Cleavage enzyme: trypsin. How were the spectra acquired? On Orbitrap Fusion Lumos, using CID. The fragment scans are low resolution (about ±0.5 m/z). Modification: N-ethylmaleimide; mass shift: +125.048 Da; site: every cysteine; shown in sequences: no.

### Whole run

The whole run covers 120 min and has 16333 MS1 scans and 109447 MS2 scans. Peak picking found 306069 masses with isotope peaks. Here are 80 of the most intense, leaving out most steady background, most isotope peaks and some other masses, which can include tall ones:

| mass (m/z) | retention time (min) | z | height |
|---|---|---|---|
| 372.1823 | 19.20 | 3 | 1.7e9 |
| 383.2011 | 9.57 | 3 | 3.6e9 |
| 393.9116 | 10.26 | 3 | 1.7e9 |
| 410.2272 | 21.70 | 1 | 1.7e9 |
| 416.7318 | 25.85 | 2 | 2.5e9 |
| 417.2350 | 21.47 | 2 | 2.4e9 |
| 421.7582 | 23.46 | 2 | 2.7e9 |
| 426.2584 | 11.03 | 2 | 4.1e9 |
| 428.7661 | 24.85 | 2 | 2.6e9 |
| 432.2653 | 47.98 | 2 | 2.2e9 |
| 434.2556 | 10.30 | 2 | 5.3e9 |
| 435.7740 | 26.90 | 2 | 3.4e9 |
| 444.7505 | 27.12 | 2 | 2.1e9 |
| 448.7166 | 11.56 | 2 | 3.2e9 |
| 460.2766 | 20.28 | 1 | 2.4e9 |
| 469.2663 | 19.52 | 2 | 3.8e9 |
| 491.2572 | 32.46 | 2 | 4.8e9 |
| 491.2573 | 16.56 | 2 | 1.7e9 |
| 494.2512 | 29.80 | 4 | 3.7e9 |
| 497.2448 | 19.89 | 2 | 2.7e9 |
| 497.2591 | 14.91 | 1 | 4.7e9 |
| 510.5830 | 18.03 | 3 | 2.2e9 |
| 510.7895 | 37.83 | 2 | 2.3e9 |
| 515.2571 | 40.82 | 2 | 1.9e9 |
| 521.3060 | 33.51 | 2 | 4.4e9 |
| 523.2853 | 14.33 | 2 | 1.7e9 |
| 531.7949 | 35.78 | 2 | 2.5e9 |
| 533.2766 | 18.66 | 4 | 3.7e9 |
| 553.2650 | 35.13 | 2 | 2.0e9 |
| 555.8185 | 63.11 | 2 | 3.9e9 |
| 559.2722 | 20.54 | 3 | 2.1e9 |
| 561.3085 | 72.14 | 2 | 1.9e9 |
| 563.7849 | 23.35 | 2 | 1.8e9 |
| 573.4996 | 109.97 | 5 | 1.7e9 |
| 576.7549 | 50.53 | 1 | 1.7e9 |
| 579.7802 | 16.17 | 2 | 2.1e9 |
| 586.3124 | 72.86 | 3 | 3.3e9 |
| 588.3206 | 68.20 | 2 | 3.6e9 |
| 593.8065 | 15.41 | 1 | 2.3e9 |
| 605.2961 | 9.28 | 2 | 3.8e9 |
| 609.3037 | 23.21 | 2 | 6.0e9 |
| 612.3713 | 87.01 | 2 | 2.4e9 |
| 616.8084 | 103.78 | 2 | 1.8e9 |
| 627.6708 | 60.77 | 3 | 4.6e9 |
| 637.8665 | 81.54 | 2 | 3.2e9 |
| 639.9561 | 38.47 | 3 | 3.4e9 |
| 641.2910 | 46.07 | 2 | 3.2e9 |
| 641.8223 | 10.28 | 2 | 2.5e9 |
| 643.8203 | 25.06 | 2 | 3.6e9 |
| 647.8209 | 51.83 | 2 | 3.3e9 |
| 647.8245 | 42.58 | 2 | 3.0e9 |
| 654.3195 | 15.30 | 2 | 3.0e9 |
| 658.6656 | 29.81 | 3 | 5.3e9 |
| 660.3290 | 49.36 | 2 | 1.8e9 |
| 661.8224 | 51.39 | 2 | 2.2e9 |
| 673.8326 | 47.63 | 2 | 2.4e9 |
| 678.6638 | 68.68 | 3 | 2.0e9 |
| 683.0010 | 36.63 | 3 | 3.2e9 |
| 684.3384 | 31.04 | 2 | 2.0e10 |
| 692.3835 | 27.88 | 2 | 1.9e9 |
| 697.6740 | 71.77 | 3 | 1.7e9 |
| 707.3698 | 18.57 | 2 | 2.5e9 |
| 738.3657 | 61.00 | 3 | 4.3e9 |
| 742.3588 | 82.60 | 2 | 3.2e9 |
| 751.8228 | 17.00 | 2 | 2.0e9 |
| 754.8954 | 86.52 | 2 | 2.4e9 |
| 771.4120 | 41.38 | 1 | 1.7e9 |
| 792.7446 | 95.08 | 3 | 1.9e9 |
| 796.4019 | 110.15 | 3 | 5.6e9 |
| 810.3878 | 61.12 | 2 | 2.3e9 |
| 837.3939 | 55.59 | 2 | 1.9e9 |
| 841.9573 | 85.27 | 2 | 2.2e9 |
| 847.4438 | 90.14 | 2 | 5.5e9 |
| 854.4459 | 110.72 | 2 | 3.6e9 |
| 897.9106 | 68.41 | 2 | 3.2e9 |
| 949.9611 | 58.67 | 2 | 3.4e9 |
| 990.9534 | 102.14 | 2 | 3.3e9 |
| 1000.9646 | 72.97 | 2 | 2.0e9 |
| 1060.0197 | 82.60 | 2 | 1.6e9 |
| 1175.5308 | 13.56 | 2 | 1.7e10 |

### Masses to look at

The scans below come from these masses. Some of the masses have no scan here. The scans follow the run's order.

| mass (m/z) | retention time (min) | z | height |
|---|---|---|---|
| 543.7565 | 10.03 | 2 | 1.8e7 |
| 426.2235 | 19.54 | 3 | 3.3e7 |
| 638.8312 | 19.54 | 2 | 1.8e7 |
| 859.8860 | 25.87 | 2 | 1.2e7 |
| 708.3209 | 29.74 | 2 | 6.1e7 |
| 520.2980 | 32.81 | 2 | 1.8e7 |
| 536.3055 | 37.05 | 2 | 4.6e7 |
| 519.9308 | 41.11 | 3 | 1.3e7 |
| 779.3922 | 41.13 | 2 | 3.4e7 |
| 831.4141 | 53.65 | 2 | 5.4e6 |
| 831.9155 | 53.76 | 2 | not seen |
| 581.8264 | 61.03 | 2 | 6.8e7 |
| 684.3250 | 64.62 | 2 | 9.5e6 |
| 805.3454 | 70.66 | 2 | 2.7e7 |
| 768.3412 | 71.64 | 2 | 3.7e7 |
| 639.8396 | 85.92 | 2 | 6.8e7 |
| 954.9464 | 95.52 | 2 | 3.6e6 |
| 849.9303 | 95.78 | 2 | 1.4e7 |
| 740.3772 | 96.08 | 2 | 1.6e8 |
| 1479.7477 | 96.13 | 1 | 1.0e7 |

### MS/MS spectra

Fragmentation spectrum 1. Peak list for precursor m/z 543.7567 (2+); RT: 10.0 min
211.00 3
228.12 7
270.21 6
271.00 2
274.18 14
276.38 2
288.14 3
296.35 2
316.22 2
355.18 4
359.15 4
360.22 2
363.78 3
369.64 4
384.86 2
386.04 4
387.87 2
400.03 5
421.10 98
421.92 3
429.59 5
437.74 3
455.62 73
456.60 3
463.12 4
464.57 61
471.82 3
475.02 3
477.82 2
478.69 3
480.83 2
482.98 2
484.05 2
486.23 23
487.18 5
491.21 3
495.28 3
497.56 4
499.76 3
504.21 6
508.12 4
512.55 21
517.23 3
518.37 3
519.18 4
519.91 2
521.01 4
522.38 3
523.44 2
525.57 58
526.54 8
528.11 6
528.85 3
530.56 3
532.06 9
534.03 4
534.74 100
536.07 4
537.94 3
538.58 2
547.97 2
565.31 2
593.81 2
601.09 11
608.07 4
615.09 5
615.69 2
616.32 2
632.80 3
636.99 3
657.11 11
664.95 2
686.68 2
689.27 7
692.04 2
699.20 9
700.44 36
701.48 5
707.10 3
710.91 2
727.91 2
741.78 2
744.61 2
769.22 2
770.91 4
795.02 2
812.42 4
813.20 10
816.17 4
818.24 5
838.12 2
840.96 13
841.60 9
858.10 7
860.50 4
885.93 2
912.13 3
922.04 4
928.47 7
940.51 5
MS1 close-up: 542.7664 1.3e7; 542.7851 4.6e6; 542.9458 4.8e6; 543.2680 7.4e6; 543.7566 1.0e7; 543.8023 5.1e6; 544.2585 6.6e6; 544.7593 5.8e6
Matches:
1. GTSPEEPDVR | more likely than not, 70%
Labelled peaks: 228.12 is b3-H2O, 274.18 is y2, 421.10 is y7++, 464.57 is y8++, 486.23 is y4, 487.18 is y4 13C, 534.74 is precursor-H2O++, 601.09 is b6, 813.20 is b8, 841.60 is y7, 928.47 is y8

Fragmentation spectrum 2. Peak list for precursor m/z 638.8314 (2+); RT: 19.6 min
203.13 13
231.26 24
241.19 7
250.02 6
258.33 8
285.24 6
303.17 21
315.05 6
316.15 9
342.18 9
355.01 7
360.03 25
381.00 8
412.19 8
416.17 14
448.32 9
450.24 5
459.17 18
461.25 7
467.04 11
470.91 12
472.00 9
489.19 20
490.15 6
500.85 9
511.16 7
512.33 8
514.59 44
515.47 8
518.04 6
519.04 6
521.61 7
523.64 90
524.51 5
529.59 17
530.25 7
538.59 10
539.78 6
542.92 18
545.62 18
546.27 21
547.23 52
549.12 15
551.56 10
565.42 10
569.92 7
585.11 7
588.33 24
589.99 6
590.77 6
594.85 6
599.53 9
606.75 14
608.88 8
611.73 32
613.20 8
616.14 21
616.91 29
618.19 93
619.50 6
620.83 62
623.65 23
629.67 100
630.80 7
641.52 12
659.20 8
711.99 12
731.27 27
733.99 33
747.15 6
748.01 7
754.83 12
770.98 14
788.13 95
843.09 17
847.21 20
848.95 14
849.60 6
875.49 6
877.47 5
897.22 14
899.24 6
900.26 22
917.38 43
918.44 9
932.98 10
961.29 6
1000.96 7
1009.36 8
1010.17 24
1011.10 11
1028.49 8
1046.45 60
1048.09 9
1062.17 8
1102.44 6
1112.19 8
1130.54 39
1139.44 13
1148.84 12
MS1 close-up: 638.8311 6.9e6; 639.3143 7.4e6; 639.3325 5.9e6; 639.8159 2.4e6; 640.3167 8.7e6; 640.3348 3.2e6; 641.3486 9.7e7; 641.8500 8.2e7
Matches:
1. TEEEGLAMIRK | almost certain, 99%
Labelled peaks: 203.13 is a2, 285.24 is y2-H2O, 303.17 is y2, 360.03 is b3, 416.17 is y3, 459.17 is y8++, 489.19 is b4, 490.15 is b4 13C, 523.64 is y9++, 530.25 is y4-NH3, 546.27 is b5, 547.23 is y4, 588.33 is y10++, 618.19 is y5, 629.67 is precursor-H2O++, 659.20 is b6, 731.27 is y6, 788.13 is y7, 917.38 is y8, 918.44 is y8 13C, 1028.49 is y9-H2O, 1046.45 is y9, 1102.44 is a10, 1130.54 is b10

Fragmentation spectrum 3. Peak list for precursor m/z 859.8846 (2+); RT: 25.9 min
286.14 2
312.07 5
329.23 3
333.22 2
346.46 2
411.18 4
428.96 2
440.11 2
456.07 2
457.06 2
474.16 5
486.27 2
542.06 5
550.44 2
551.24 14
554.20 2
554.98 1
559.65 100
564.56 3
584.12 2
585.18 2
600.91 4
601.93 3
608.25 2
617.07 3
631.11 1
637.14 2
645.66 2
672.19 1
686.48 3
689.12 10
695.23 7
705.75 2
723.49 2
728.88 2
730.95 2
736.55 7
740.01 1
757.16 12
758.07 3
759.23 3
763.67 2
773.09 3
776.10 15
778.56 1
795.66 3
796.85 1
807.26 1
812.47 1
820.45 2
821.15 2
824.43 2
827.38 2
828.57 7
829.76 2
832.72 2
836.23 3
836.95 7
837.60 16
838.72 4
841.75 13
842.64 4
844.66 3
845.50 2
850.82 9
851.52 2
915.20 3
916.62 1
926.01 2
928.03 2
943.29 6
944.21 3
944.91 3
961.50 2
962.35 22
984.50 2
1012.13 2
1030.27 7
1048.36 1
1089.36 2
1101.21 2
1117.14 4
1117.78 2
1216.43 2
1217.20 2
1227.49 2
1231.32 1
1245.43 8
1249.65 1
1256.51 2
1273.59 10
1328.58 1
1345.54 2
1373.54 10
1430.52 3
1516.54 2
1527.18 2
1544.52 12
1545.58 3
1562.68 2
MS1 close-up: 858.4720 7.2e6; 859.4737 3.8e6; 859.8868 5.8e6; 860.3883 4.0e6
Matches:
1. CTVGDRWSSQQGNR | almost certain, 99%
Labelled peaks: 312.07 is b2-H2O, 411.18 is b3-H2O, 428.96 is b3, 456.07 is y4-H2O, 474.16 is y4, 559.65 is y9++, 645.66 is y11++, 689.12 is y6, 695.23 is y12++, 757.16 is b6, 758.07 is b6 13C, 759.23 is y7-NH3, 776.10 is y7, 850.82 is precursor-H2O++, 943.29 is b7, 962.35 is y8, 1030.27 is b8, 1245.43 is b10, 1273.59 is y11-NH3, 1345.54 is a11, 1373.54 is b11, 1430.52 is b12, 1544.52 is b13, 1545.58 is b13 13C

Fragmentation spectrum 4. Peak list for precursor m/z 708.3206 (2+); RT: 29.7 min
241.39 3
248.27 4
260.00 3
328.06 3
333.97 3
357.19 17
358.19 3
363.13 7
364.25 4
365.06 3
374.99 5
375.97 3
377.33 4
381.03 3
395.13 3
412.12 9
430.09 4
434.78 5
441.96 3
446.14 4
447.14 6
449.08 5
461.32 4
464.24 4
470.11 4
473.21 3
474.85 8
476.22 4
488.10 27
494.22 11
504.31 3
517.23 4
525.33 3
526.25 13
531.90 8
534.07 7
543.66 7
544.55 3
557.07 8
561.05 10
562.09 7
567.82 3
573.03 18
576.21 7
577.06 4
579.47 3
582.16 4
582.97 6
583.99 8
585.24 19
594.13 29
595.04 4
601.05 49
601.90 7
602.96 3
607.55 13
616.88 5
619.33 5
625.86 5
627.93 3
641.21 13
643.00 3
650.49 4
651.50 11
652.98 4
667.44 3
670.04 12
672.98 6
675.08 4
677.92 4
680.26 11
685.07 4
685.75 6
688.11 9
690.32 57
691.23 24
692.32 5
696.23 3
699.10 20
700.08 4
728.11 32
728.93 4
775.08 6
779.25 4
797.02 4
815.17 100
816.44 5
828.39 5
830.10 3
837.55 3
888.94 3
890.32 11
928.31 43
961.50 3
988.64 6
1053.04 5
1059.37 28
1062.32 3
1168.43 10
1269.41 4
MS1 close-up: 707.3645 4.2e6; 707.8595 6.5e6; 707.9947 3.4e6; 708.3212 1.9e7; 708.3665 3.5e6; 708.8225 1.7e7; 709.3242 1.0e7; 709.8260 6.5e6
Matches:
1. IDQMLSSDYDTK | almost certain, 99%
Labelled peaks: 357.19 is b3, 358.19 is b3 13C, 363.13 is y3, 470.11 is b4-H2O, 488.10 is b4, 526.25 is y4, 573.03 is a5, 583.99 is b5-NH3, 585.24 is y10-H2O++, 594.13 is y10++, 601.05 is b5, 601.90 is b5 13C, 641.21 is y5, 670.04 is b6-H2O, 688.11 is b6, 699.10 is precursor-H2O++, 728.11 is y6, 728.93 is y6 13C, 815.17 is y7, 890.32 is b8, 928.31 is y8, 1059.37 is y9, 1168.43 is b10, 1269.41 is b11

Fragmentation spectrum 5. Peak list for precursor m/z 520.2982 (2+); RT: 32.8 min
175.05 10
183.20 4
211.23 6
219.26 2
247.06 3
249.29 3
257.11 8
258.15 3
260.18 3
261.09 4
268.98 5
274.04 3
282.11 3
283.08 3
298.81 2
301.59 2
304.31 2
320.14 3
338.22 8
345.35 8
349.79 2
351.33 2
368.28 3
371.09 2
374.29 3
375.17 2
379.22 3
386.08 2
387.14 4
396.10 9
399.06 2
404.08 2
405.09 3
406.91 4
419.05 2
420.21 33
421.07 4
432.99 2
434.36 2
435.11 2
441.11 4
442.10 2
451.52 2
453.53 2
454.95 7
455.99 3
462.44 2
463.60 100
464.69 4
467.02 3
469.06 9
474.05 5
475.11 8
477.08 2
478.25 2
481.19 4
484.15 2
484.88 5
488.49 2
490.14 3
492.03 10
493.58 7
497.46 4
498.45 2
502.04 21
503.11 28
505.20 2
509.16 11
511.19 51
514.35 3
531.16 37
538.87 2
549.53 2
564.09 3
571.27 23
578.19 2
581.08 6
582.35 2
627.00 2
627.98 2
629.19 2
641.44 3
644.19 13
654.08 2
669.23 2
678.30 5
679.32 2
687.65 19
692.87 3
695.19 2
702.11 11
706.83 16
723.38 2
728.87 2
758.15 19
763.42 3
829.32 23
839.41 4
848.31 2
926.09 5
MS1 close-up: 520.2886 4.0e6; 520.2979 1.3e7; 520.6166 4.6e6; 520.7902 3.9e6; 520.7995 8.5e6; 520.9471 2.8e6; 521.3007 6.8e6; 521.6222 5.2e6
Matches:
1. LPANLGEAVR | almost certain, 99%
Labelled peaks: 175.05 is y1, 274.04 is y2, 282.11 is b3, 396.10 is b4, 463.60 is y9++, 509.16 is b5, 511.19 is precursor-H2O++, 531.16 is y5, 644.19 is y6, 678.30 is b7-NH3, 679.32 is b7-NH3 13C, 829.32 is y8, 848.31 is b9-NH3

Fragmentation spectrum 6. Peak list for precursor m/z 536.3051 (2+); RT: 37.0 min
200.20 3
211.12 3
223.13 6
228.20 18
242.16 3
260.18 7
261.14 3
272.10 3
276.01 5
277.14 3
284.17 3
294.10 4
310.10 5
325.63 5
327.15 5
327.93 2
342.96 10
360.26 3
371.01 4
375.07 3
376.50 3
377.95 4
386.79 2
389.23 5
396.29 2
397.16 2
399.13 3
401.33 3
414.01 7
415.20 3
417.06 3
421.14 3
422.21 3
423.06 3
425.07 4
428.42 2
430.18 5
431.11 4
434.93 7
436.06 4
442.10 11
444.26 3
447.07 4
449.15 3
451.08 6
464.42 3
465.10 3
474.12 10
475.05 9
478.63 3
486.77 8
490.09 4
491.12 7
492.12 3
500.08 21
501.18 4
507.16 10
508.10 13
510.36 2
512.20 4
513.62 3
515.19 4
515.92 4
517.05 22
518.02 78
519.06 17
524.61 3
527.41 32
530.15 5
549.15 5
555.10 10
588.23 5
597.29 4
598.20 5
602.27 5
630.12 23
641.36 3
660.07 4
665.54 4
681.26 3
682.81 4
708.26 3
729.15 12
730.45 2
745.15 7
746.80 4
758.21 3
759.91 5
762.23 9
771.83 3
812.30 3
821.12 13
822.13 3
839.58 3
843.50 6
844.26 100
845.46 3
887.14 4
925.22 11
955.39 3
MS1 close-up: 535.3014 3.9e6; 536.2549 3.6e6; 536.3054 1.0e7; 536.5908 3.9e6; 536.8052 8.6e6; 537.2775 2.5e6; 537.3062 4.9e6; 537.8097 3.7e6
Matches:
1. VQDVIGAELK | almost certain, 99%
Labelled peaks: 228.20 is b2, 342.96 is b3, 425.07 is b4-NH3, 442.10 is b4, 486.77 is y9++, 500.08 is y5-NH3, 501.18 is y5-NH3 13C, 517.05 is y5, 527.41 is precursor-H2O++, 555.10 is b5, 630.12 is y6, 729.15 is y7, 812.30 is b8, 844.26 is y8, 925.22 is b9

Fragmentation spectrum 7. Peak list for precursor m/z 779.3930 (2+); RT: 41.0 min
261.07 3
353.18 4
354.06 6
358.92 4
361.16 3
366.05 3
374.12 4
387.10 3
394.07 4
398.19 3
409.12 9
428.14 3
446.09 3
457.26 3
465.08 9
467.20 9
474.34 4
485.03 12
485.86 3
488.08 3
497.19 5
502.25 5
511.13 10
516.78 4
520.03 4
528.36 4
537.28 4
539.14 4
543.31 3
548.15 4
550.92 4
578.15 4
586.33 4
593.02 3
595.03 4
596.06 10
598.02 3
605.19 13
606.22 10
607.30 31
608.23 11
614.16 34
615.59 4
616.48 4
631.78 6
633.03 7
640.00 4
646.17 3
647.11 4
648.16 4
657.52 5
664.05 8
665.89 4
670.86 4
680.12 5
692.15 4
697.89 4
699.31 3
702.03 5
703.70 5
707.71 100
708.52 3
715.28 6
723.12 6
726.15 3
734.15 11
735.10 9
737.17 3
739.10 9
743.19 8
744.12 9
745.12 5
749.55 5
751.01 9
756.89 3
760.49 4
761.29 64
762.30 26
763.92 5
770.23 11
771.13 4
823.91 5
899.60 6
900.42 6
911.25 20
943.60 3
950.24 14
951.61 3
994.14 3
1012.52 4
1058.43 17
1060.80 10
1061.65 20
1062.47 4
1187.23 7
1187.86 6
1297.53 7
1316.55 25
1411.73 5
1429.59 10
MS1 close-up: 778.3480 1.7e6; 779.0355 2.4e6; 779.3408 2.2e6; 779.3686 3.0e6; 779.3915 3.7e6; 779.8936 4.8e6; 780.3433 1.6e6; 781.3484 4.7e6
Matches:
1. KIEEFSTDAYLGGK | almost certain, 99%
Labelled peaks: 261.07 is y3, 354.06 is b3-NH3, 374.12 is y4, 511.13 is b9++, 537.28 is y5, 608.23 is y6, 715.28 is y13++, 734.15 is b6, 770.23 is precursor-H2O++, 911.25 is y9, 950.24 is b8, 1058.43 is y10, 1297.53 is b11, 1316.55 is y12, 1429.59 is y13

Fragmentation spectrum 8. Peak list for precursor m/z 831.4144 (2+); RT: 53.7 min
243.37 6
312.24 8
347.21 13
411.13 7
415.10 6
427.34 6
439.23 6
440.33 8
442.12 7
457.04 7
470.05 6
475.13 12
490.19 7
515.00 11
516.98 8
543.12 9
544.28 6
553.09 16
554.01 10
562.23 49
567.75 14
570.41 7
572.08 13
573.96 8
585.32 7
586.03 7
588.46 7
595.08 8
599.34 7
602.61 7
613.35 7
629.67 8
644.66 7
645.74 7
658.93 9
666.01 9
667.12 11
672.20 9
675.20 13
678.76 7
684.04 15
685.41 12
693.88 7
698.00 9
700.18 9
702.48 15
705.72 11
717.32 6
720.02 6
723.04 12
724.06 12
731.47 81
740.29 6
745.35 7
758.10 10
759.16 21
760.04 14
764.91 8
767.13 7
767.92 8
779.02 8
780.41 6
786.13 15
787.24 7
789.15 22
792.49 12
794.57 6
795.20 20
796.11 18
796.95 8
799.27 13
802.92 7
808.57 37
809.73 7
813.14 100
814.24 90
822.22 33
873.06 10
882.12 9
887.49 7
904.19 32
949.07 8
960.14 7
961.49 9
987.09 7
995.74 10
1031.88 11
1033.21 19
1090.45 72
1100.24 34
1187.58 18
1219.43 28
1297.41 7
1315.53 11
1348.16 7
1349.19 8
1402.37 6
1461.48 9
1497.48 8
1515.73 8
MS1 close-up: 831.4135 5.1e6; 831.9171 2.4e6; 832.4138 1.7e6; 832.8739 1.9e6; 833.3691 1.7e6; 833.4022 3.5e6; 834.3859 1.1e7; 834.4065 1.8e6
Matches:
1. TVLEEGEDNISQSLK | almost certain, 99%
Labelled peaks: 347.21 is y3, 415.10 is a4, 457.04 is y4-H2O, 475.13 is y4, 562.23 is y5, 572.08 is b5, 675.20 is y6, 731.47 is y13++, 740.29 is b7-H2O, 758.10 is b7, 789.15 is y7, 822.22 is precursor-H2O++, 873.06 is b8, 904.19 is y8, 987.09 is b9, 1033.21 is y9, 1090.45 is y10, 1100.24 is b10, 1219.43 is y11, 1297.41 is b12-H2O, 1315.53 is b12, 1402.37 is b13, 1461.48 is y13, 1497.48 is b14-H2O, 1515.73 is b14

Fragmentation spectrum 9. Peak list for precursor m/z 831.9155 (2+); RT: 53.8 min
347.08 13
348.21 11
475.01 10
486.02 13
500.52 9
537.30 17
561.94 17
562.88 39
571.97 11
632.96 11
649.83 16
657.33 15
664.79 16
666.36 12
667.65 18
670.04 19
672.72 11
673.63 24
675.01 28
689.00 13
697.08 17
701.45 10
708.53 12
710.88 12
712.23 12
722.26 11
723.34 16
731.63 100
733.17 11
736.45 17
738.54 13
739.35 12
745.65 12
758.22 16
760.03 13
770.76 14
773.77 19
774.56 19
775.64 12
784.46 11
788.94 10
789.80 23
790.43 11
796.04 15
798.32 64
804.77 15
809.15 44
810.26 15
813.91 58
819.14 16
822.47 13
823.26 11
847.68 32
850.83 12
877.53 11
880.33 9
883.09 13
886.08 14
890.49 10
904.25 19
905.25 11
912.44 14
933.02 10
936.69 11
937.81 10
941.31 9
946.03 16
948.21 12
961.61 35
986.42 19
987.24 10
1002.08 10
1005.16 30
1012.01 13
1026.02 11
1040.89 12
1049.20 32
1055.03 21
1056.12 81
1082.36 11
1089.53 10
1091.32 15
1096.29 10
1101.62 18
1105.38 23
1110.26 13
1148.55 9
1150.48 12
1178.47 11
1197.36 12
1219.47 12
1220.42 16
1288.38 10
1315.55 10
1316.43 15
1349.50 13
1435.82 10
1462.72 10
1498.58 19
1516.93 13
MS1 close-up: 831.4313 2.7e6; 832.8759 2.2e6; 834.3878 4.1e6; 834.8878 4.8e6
Matches:
1. TVLEEGEDNISQSLK via the M+1 peak | more likely than not, 75%
2. TVLEEGEDN[Deamidated]ISQSLK | less likely, 10%
The extra dalton could be deamidation or an isotope peak.
Labelled peaks under the best match: 347.08 is y3, 475.01 is y4, 571.97 is b5, 731.63 is y13++, 758.22 is b7, 822.47 is precursor-H2O++, 904.25 is y8, 905.25 is y8 13C, 1082.36 is b10-H2O, 1219.47 is y11, 1315.55 is b12, 1498.58 is b14-NH3

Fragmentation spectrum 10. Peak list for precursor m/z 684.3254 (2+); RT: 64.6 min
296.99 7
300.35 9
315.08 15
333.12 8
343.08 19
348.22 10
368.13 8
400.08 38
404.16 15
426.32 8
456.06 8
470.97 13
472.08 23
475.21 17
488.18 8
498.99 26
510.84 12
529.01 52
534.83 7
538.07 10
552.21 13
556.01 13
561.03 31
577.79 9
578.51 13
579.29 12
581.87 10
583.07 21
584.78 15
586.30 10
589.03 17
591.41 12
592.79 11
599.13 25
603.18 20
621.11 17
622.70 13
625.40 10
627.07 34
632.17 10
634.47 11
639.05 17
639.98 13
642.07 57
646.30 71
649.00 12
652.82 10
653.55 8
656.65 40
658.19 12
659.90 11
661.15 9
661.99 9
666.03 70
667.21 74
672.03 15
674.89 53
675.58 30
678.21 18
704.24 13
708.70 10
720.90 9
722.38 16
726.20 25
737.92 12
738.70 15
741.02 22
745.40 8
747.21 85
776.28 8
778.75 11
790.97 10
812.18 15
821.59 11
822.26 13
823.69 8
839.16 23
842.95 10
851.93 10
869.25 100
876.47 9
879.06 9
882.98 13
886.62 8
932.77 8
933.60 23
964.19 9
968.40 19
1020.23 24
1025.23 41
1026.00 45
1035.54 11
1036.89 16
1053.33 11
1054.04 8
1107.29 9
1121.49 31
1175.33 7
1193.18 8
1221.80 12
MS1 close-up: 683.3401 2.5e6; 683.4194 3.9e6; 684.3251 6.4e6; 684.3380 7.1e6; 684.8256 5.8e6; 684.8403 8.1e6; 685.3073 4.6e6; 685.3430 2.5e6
Matches:
1. NCGVQVIGCPK | almost certain, 99%
Labelled peaks: 343.08 is b2, 400.08 is b3, 470.97 is a4, 472.08 is y3, 498.99 is b4, 529.01 is y4, 627.07 is b5, 642.07 is y5, 674.89 is precursor-H2O++, 726.20 is b6, 741.02 is y6, 822.26 is b7-NH3, 839.16 is b7, 869.25 is y7, 968.40 is y8, 1025.23 is y9, 1107.29 is b9-NH3

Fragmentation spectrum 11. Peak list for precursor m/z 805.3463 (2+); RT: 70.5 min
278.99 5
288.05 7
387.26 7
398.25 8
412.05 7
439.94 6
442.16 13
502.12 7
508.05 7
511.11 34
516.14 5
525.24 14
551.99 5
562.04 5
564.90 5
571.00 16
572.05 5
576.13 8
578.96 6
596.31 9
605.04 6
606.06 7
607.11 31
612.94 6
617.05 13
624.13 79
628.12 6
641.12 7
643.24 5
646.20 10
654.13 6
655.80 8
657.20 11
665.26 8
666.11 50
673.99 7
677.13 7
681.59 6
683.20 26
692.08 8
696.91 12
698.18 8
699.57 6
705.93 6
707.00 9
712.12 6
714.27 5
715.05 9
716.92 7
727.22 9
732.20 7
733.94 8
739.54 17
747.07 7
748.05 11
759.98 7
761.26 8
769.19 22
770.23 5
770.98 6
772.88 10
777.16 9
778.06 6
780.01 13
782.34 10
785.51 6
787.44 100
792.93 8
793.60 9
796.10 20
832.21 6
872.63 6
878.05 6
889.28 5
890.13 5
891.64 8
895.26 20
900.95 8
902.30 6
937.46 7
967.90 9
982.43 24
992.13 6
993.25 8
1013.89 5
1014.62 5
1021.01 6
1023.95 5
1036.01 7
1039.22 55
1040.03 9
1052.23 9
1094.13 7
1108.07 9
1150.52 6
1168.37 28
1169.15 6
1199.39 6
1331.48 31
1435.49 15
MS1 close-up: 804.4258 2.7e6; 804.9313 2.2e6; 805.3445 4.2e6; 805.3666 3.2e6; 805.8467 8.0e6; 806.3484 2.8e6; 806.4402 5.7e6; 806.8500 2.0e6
Matches:
1. MFYEGSDYDDVLR | almost certain, 99%
Labelled peaks: 278.99 is b2, 288.05 is y2, 387.26 is y3, 442.16 is b3, 502.12 is y4, 511.11 is y9-H2O++, 571.00 is b4, 572.05 is b4 13C, 617.05 is y5, 628.12 is b5, 666.11 is y11++, 715.05 is b6, 739.54 is y12++, 780.01 is y6, 796.10 is precursor-H2O++, 895.26 is y7, 982.43 is y8, 993.25 is b8, 1039.22 is y9, 1040.03 is y9 13C, 1108.07 is b9, 1150.52 is y10-H2O, 1168.37 is y10, 1331.48 is y11, 1435.49 is b12

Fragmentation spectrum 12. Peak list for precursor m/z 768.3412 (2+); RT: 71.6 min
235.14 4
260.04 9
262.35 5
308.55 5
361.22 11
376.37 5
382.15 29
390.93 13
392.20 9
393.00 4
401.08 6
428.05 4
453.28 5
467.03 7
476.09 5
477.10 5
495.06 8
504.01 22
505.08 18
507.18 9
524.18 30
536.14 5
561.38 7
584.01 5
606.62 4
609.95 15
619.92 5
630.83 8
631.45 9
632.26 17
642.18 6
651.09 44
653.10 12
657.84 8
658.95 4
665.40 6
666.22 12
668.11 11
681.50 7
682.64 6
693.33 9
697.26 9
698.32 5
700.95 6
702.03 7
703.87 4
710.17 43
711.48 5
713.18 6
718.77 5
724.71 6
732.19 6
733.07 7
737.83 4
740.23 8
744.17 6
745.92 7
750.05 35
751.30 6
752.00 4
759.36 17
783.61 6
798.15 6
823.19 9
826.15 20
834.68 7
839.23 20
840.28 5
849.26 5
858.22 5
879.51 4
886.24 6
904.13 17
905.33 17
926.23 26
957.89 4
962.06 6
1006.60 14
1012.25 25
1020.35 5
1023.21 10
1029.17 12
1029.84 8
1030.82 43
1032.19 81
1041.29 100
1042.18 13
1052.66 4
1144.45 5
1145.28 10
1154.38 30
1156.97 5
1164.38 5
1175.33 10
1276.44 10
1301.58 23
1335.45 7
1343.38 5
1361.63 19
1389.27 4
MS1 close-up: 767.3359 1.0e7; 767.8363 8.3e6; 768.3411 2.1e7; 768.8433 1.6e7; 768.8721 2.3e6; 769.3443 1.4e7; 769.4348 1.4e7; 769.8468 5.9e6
Matches:
1. AYFIDSEGEYWR | almost certain, 99%
Labelled peaks: 235.14 is b2, 361.22 is y2, 382.15 is b3, 477.10 is b4-H2O, 495.06 is b4, 507.18 is y3-NH3, 524.18 is y3, 609.95 is b5, 651.09 is y10++, 653.10 is y4, 697.26 is b6, 698.32 is b6 13C, 710.17 is y5, 759.36 is precursor-H2O++, 826.15 is b7, 839.23 is y6, 840.28 is y6 13C, 926.23 is y7, 1012.25 is b9, 1023.21 is y8-H2O, 1041.29 is y8, 1042.18 is y8 13C, 1154.38 is y9, 1175.33 is b10, 1301.58 is y10, 1343.38 is b11-H2O, 1361.63 is b11

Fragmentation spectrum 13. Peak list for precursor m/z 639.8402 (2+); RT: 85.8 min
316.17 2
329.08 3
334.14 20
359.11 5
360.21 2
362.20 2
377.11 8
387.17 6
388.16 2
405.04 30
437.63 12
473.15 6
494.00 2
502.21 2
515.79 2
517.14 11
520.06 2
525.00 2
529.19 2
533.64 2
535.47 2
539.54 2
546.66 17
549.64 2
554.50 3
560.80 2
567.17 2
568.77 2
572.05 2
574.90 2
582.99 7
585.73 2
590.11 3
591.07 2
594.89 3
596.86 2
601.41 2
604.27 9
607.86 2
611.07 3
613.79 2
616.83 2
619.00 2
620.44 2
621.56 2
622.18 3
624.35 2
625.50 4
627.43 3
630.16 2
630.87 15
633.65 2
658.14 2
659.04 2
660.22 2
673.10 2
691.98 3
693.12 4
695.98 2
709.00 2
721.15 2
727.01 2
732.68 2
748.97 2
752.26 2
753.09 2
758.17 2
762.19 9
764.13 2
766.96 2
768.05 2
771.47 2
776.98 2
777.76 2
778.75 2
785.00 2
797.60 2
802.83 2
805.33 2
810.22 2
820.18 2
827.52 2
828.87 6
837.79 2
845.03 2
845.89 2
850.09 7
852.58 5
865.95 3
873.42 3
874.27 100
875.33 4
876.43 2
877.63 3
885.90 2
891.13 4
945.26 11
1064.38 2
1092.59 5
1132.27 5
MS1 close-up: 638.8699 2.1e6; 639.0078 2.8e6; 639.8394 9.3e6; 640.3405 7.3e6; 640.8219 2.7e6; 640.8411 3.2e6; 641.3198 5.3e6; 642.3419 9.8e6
Matches:
1. ADFAPFIEQIK | almost certain, 99%
Labelled peaks: 334.14 is b3, 377.11 is a4, 405.04 is b4, 437.63 is y7++, 517.14 is y4, 546.66 is y9++, 604.27 is y10++, 630.16 is y5, 630.87 is precursor-H2O++, 762.19 is b7, 874.27 is y7, 875.33 is y7 13C, 891.13 is b8, 945.26 is y8, 1092.59 is y9, 1132.27 is b10

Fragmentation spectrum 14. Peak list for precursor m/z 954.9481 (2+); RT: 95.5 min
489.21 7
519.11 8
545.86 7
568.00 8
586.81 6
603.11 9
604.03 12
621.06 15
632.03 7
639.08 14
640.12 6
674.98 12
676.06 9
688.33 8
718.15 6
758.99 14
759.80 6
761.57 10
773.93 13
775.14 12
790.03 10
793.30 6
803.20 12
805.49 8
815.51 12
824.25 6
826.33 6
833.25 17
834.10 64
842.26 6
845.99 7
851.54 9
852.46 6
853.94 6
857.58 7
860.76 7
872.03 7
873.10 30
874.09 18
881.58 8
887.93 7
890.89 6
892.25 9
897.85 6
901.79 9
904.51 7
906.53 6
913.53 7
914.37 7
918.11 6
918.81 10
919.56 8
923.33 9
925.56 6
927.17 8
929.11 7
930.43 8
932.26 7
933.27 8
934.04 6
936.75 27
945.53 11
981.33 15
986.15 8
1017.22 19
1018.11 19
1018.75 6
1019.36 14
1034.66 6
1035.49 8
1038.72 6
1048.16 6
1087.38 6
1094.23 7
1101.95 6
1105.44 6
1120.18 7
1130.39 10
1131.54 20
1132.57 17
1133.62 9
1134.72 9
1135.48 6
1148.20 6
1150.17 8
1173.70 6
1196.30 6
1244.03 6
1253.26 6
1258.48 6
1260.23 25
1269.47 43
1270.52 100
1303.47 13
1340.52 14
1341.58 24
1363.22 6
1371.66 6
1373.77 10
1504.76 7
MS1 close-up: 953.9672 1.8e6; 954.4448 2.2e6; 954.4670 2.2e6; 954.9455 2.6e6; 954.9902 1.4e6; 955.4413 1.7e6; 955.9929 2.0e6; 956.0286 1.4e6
Matches:
1. TSTDYAPWIVVEGNCK via the M+1 peak | almost certain, 99%
Labelled peaks: 568.00 is b5, 621.06 is b6-H2O, 639.08 is b6, 640.12 is b6 13C, 674.98 is y5, 718.15 is b7-H2O, 773.93 is y6, 873.10 is y7, 874.09 is y7 13C, 945.53 is precursor-H2O++, 986.15 is y8, 1017.22 is b9-H2O, 1269.47 is y10, 1340.52 is y11

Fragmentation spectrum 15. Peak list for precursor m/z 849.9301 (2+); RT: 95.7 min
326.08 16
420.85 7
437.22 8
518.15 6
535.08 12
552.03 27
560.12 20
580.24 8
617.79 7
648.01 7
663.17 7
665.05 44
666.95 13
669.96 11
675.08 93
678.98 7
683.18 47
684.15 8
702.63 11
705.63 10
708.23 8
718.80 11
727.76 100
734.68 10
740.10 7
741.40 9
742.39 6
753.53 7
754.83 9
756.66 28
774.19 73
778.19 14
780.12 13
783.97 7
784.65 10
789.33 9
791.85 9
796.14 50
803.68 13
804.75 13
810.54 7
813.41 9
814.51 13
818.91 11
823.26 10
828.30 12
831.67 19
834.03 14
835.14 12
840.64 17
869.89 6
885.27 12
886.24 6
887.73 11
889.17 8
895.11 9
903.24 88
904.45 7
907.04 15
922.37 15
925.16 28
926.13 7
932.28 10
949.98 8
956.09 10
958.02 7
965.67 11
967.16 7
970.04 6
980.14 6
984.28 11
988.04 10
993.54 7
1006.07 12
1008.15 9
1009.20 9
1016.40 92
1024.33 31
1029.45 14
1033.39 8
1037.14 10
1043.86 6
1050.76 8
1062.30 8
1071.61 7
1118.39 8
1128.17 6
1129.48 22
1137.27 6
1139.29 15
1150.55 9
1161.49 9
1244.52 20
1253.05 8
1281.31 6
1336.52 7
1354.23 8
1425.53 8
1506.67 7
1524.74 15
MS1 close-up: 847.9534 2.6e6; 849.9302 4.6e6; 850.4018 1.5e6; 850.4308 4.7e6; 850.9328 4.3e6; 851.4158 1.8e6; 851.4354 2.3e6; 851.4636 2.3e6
Matches:
1. EDPIDILEVDNTAVR | almost certain, 99%
Labelled peaks: 552.03 is b5-H2O, 560.12 is y5, 665.05 is b6-H2O, 675.08 is y6, 683.18 is b6, 684.15 is b6 13C, 727.76 is y13++, 774.19 is y7, 778.19 is b7-H2O, 796.14 is b7, 840.64 is precursor-H2O++, 885.27 is y8-H2O, 903.24 is y8, 925.16 is b8, 926.13 is b8 13C, 1016.40 is y9, 1024.33 is b9, 1129.48 is y10, 1139.29 is b10, 1244.52 is y11, 1336.52 is b12-H2O, 1425.53 is b13, 1506.67 is b14-H2O

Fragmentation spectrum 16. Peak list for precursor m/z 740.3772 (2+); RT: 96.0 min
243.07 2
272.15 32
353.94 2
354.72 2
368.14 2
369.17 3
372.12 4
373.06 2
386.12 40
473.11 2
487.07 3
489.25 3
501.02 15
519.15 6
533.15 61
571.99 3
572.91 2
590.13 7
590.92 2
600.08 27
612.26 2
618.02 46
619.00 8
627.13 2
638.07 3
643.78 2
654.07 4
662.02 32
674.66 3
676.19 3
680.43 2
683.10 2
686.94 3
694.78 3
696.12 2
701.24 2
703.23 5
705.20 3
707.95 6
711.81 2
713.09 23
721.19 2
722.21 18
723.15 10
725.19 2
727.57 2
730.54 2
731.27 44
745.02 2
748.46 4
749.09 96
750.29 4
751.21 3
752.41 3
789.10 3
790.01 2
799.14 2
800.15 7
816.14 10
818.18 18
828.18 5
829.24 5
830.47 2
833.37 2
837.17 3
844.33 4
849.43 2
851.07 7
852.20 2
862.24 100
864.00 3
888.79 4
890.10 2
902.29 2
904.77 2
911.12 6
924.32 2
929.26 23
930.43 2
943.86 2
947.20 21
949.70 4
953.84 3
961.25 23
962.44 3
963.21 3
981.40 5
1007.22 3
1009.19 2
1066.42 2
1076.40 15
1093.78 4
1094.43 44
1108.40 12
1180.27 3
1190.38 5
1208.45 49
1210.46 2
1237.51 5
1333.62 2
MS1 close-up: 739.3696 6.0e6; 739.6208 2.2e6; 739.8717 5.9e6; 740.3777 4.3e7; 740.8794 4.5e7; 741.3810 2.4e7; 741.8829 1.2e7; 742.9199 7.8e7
Matches:
1. EIEFVISEFNPR | almost certain, 99%
Labelled peaks: 272.15 is y2, 353.94 is b3-H2O, 372.12 is b3, 386.12 is y3, 501.02 is b4-H2O, 519.15 is b4, 533.15 is y4, 590.13 is a5, 600.08 is b5-H2O, 618.02 is b5, 619.00 is b5 13C, 662.02 is y5, 713.09 is b6-H2O, 749.09 is y6, 800.15 is b7-H2O, 818.18 is b7, 844.33 is y7-H2O, 862.24 is y7, 929.26 is b8-H2O, 930.43 is b8-H2O 13C, 947.20 is b8, 961.25 is y8, 962.44 is y8 13C, 1076.40 is b9-H2O, 1094.43 is b9, 1108.40 is y9, 1190.38 is b10-H2O, 1208.45 is b10, 1237.51 is y10

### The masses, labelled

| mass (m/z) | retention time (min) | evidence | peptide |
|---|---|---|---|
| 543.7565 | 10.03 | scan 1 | GTSPEEPDVR (uncertain) |
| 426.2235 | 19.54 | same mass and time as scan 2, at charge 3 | TEEEGLAMIRK |
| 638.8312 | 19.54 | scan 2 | TEEEGLAMIRK |
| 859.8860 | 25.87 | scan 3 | CTVGDRWSSQQGNR |
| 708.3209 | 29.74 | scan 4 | IDQMLSSDYDTK |
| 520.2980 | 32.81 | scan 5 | LPANLGEAVR |
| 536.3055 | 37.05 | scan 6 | VQDVIGAELK |
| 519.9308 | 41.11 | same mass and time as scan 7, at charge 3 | KIEEFSTDAYLGGK |
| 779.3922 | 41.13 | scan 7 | KIEEFSTDAYLGGK |
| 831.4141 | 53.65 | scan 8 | TVLEEGEDNISQSLK |
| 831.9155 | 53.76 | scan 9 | TVLEEGEDNISQSLK via the M+1 peak (uncertain) |
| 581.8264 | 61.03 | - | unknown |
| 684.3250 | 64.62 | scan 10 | NCGVQVIGCPK |
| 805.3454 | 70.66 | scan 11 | MFYEGSDYDDVLR |
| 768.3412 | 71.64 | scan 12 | AYFIDSEGEYWR |
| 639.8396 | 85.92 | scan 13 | ADFAPFIEQIK |
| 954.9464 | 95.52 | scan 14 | TSTDYAPWIVVEGNCK via the M+1 peak |
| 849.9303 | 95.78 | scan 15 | EDPIDILEVDNTAVR |
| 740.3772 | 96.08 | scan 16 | EIEFVISEFNPR |
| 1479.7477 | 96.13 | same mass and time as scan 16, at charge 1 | EIEFVISEFNPR |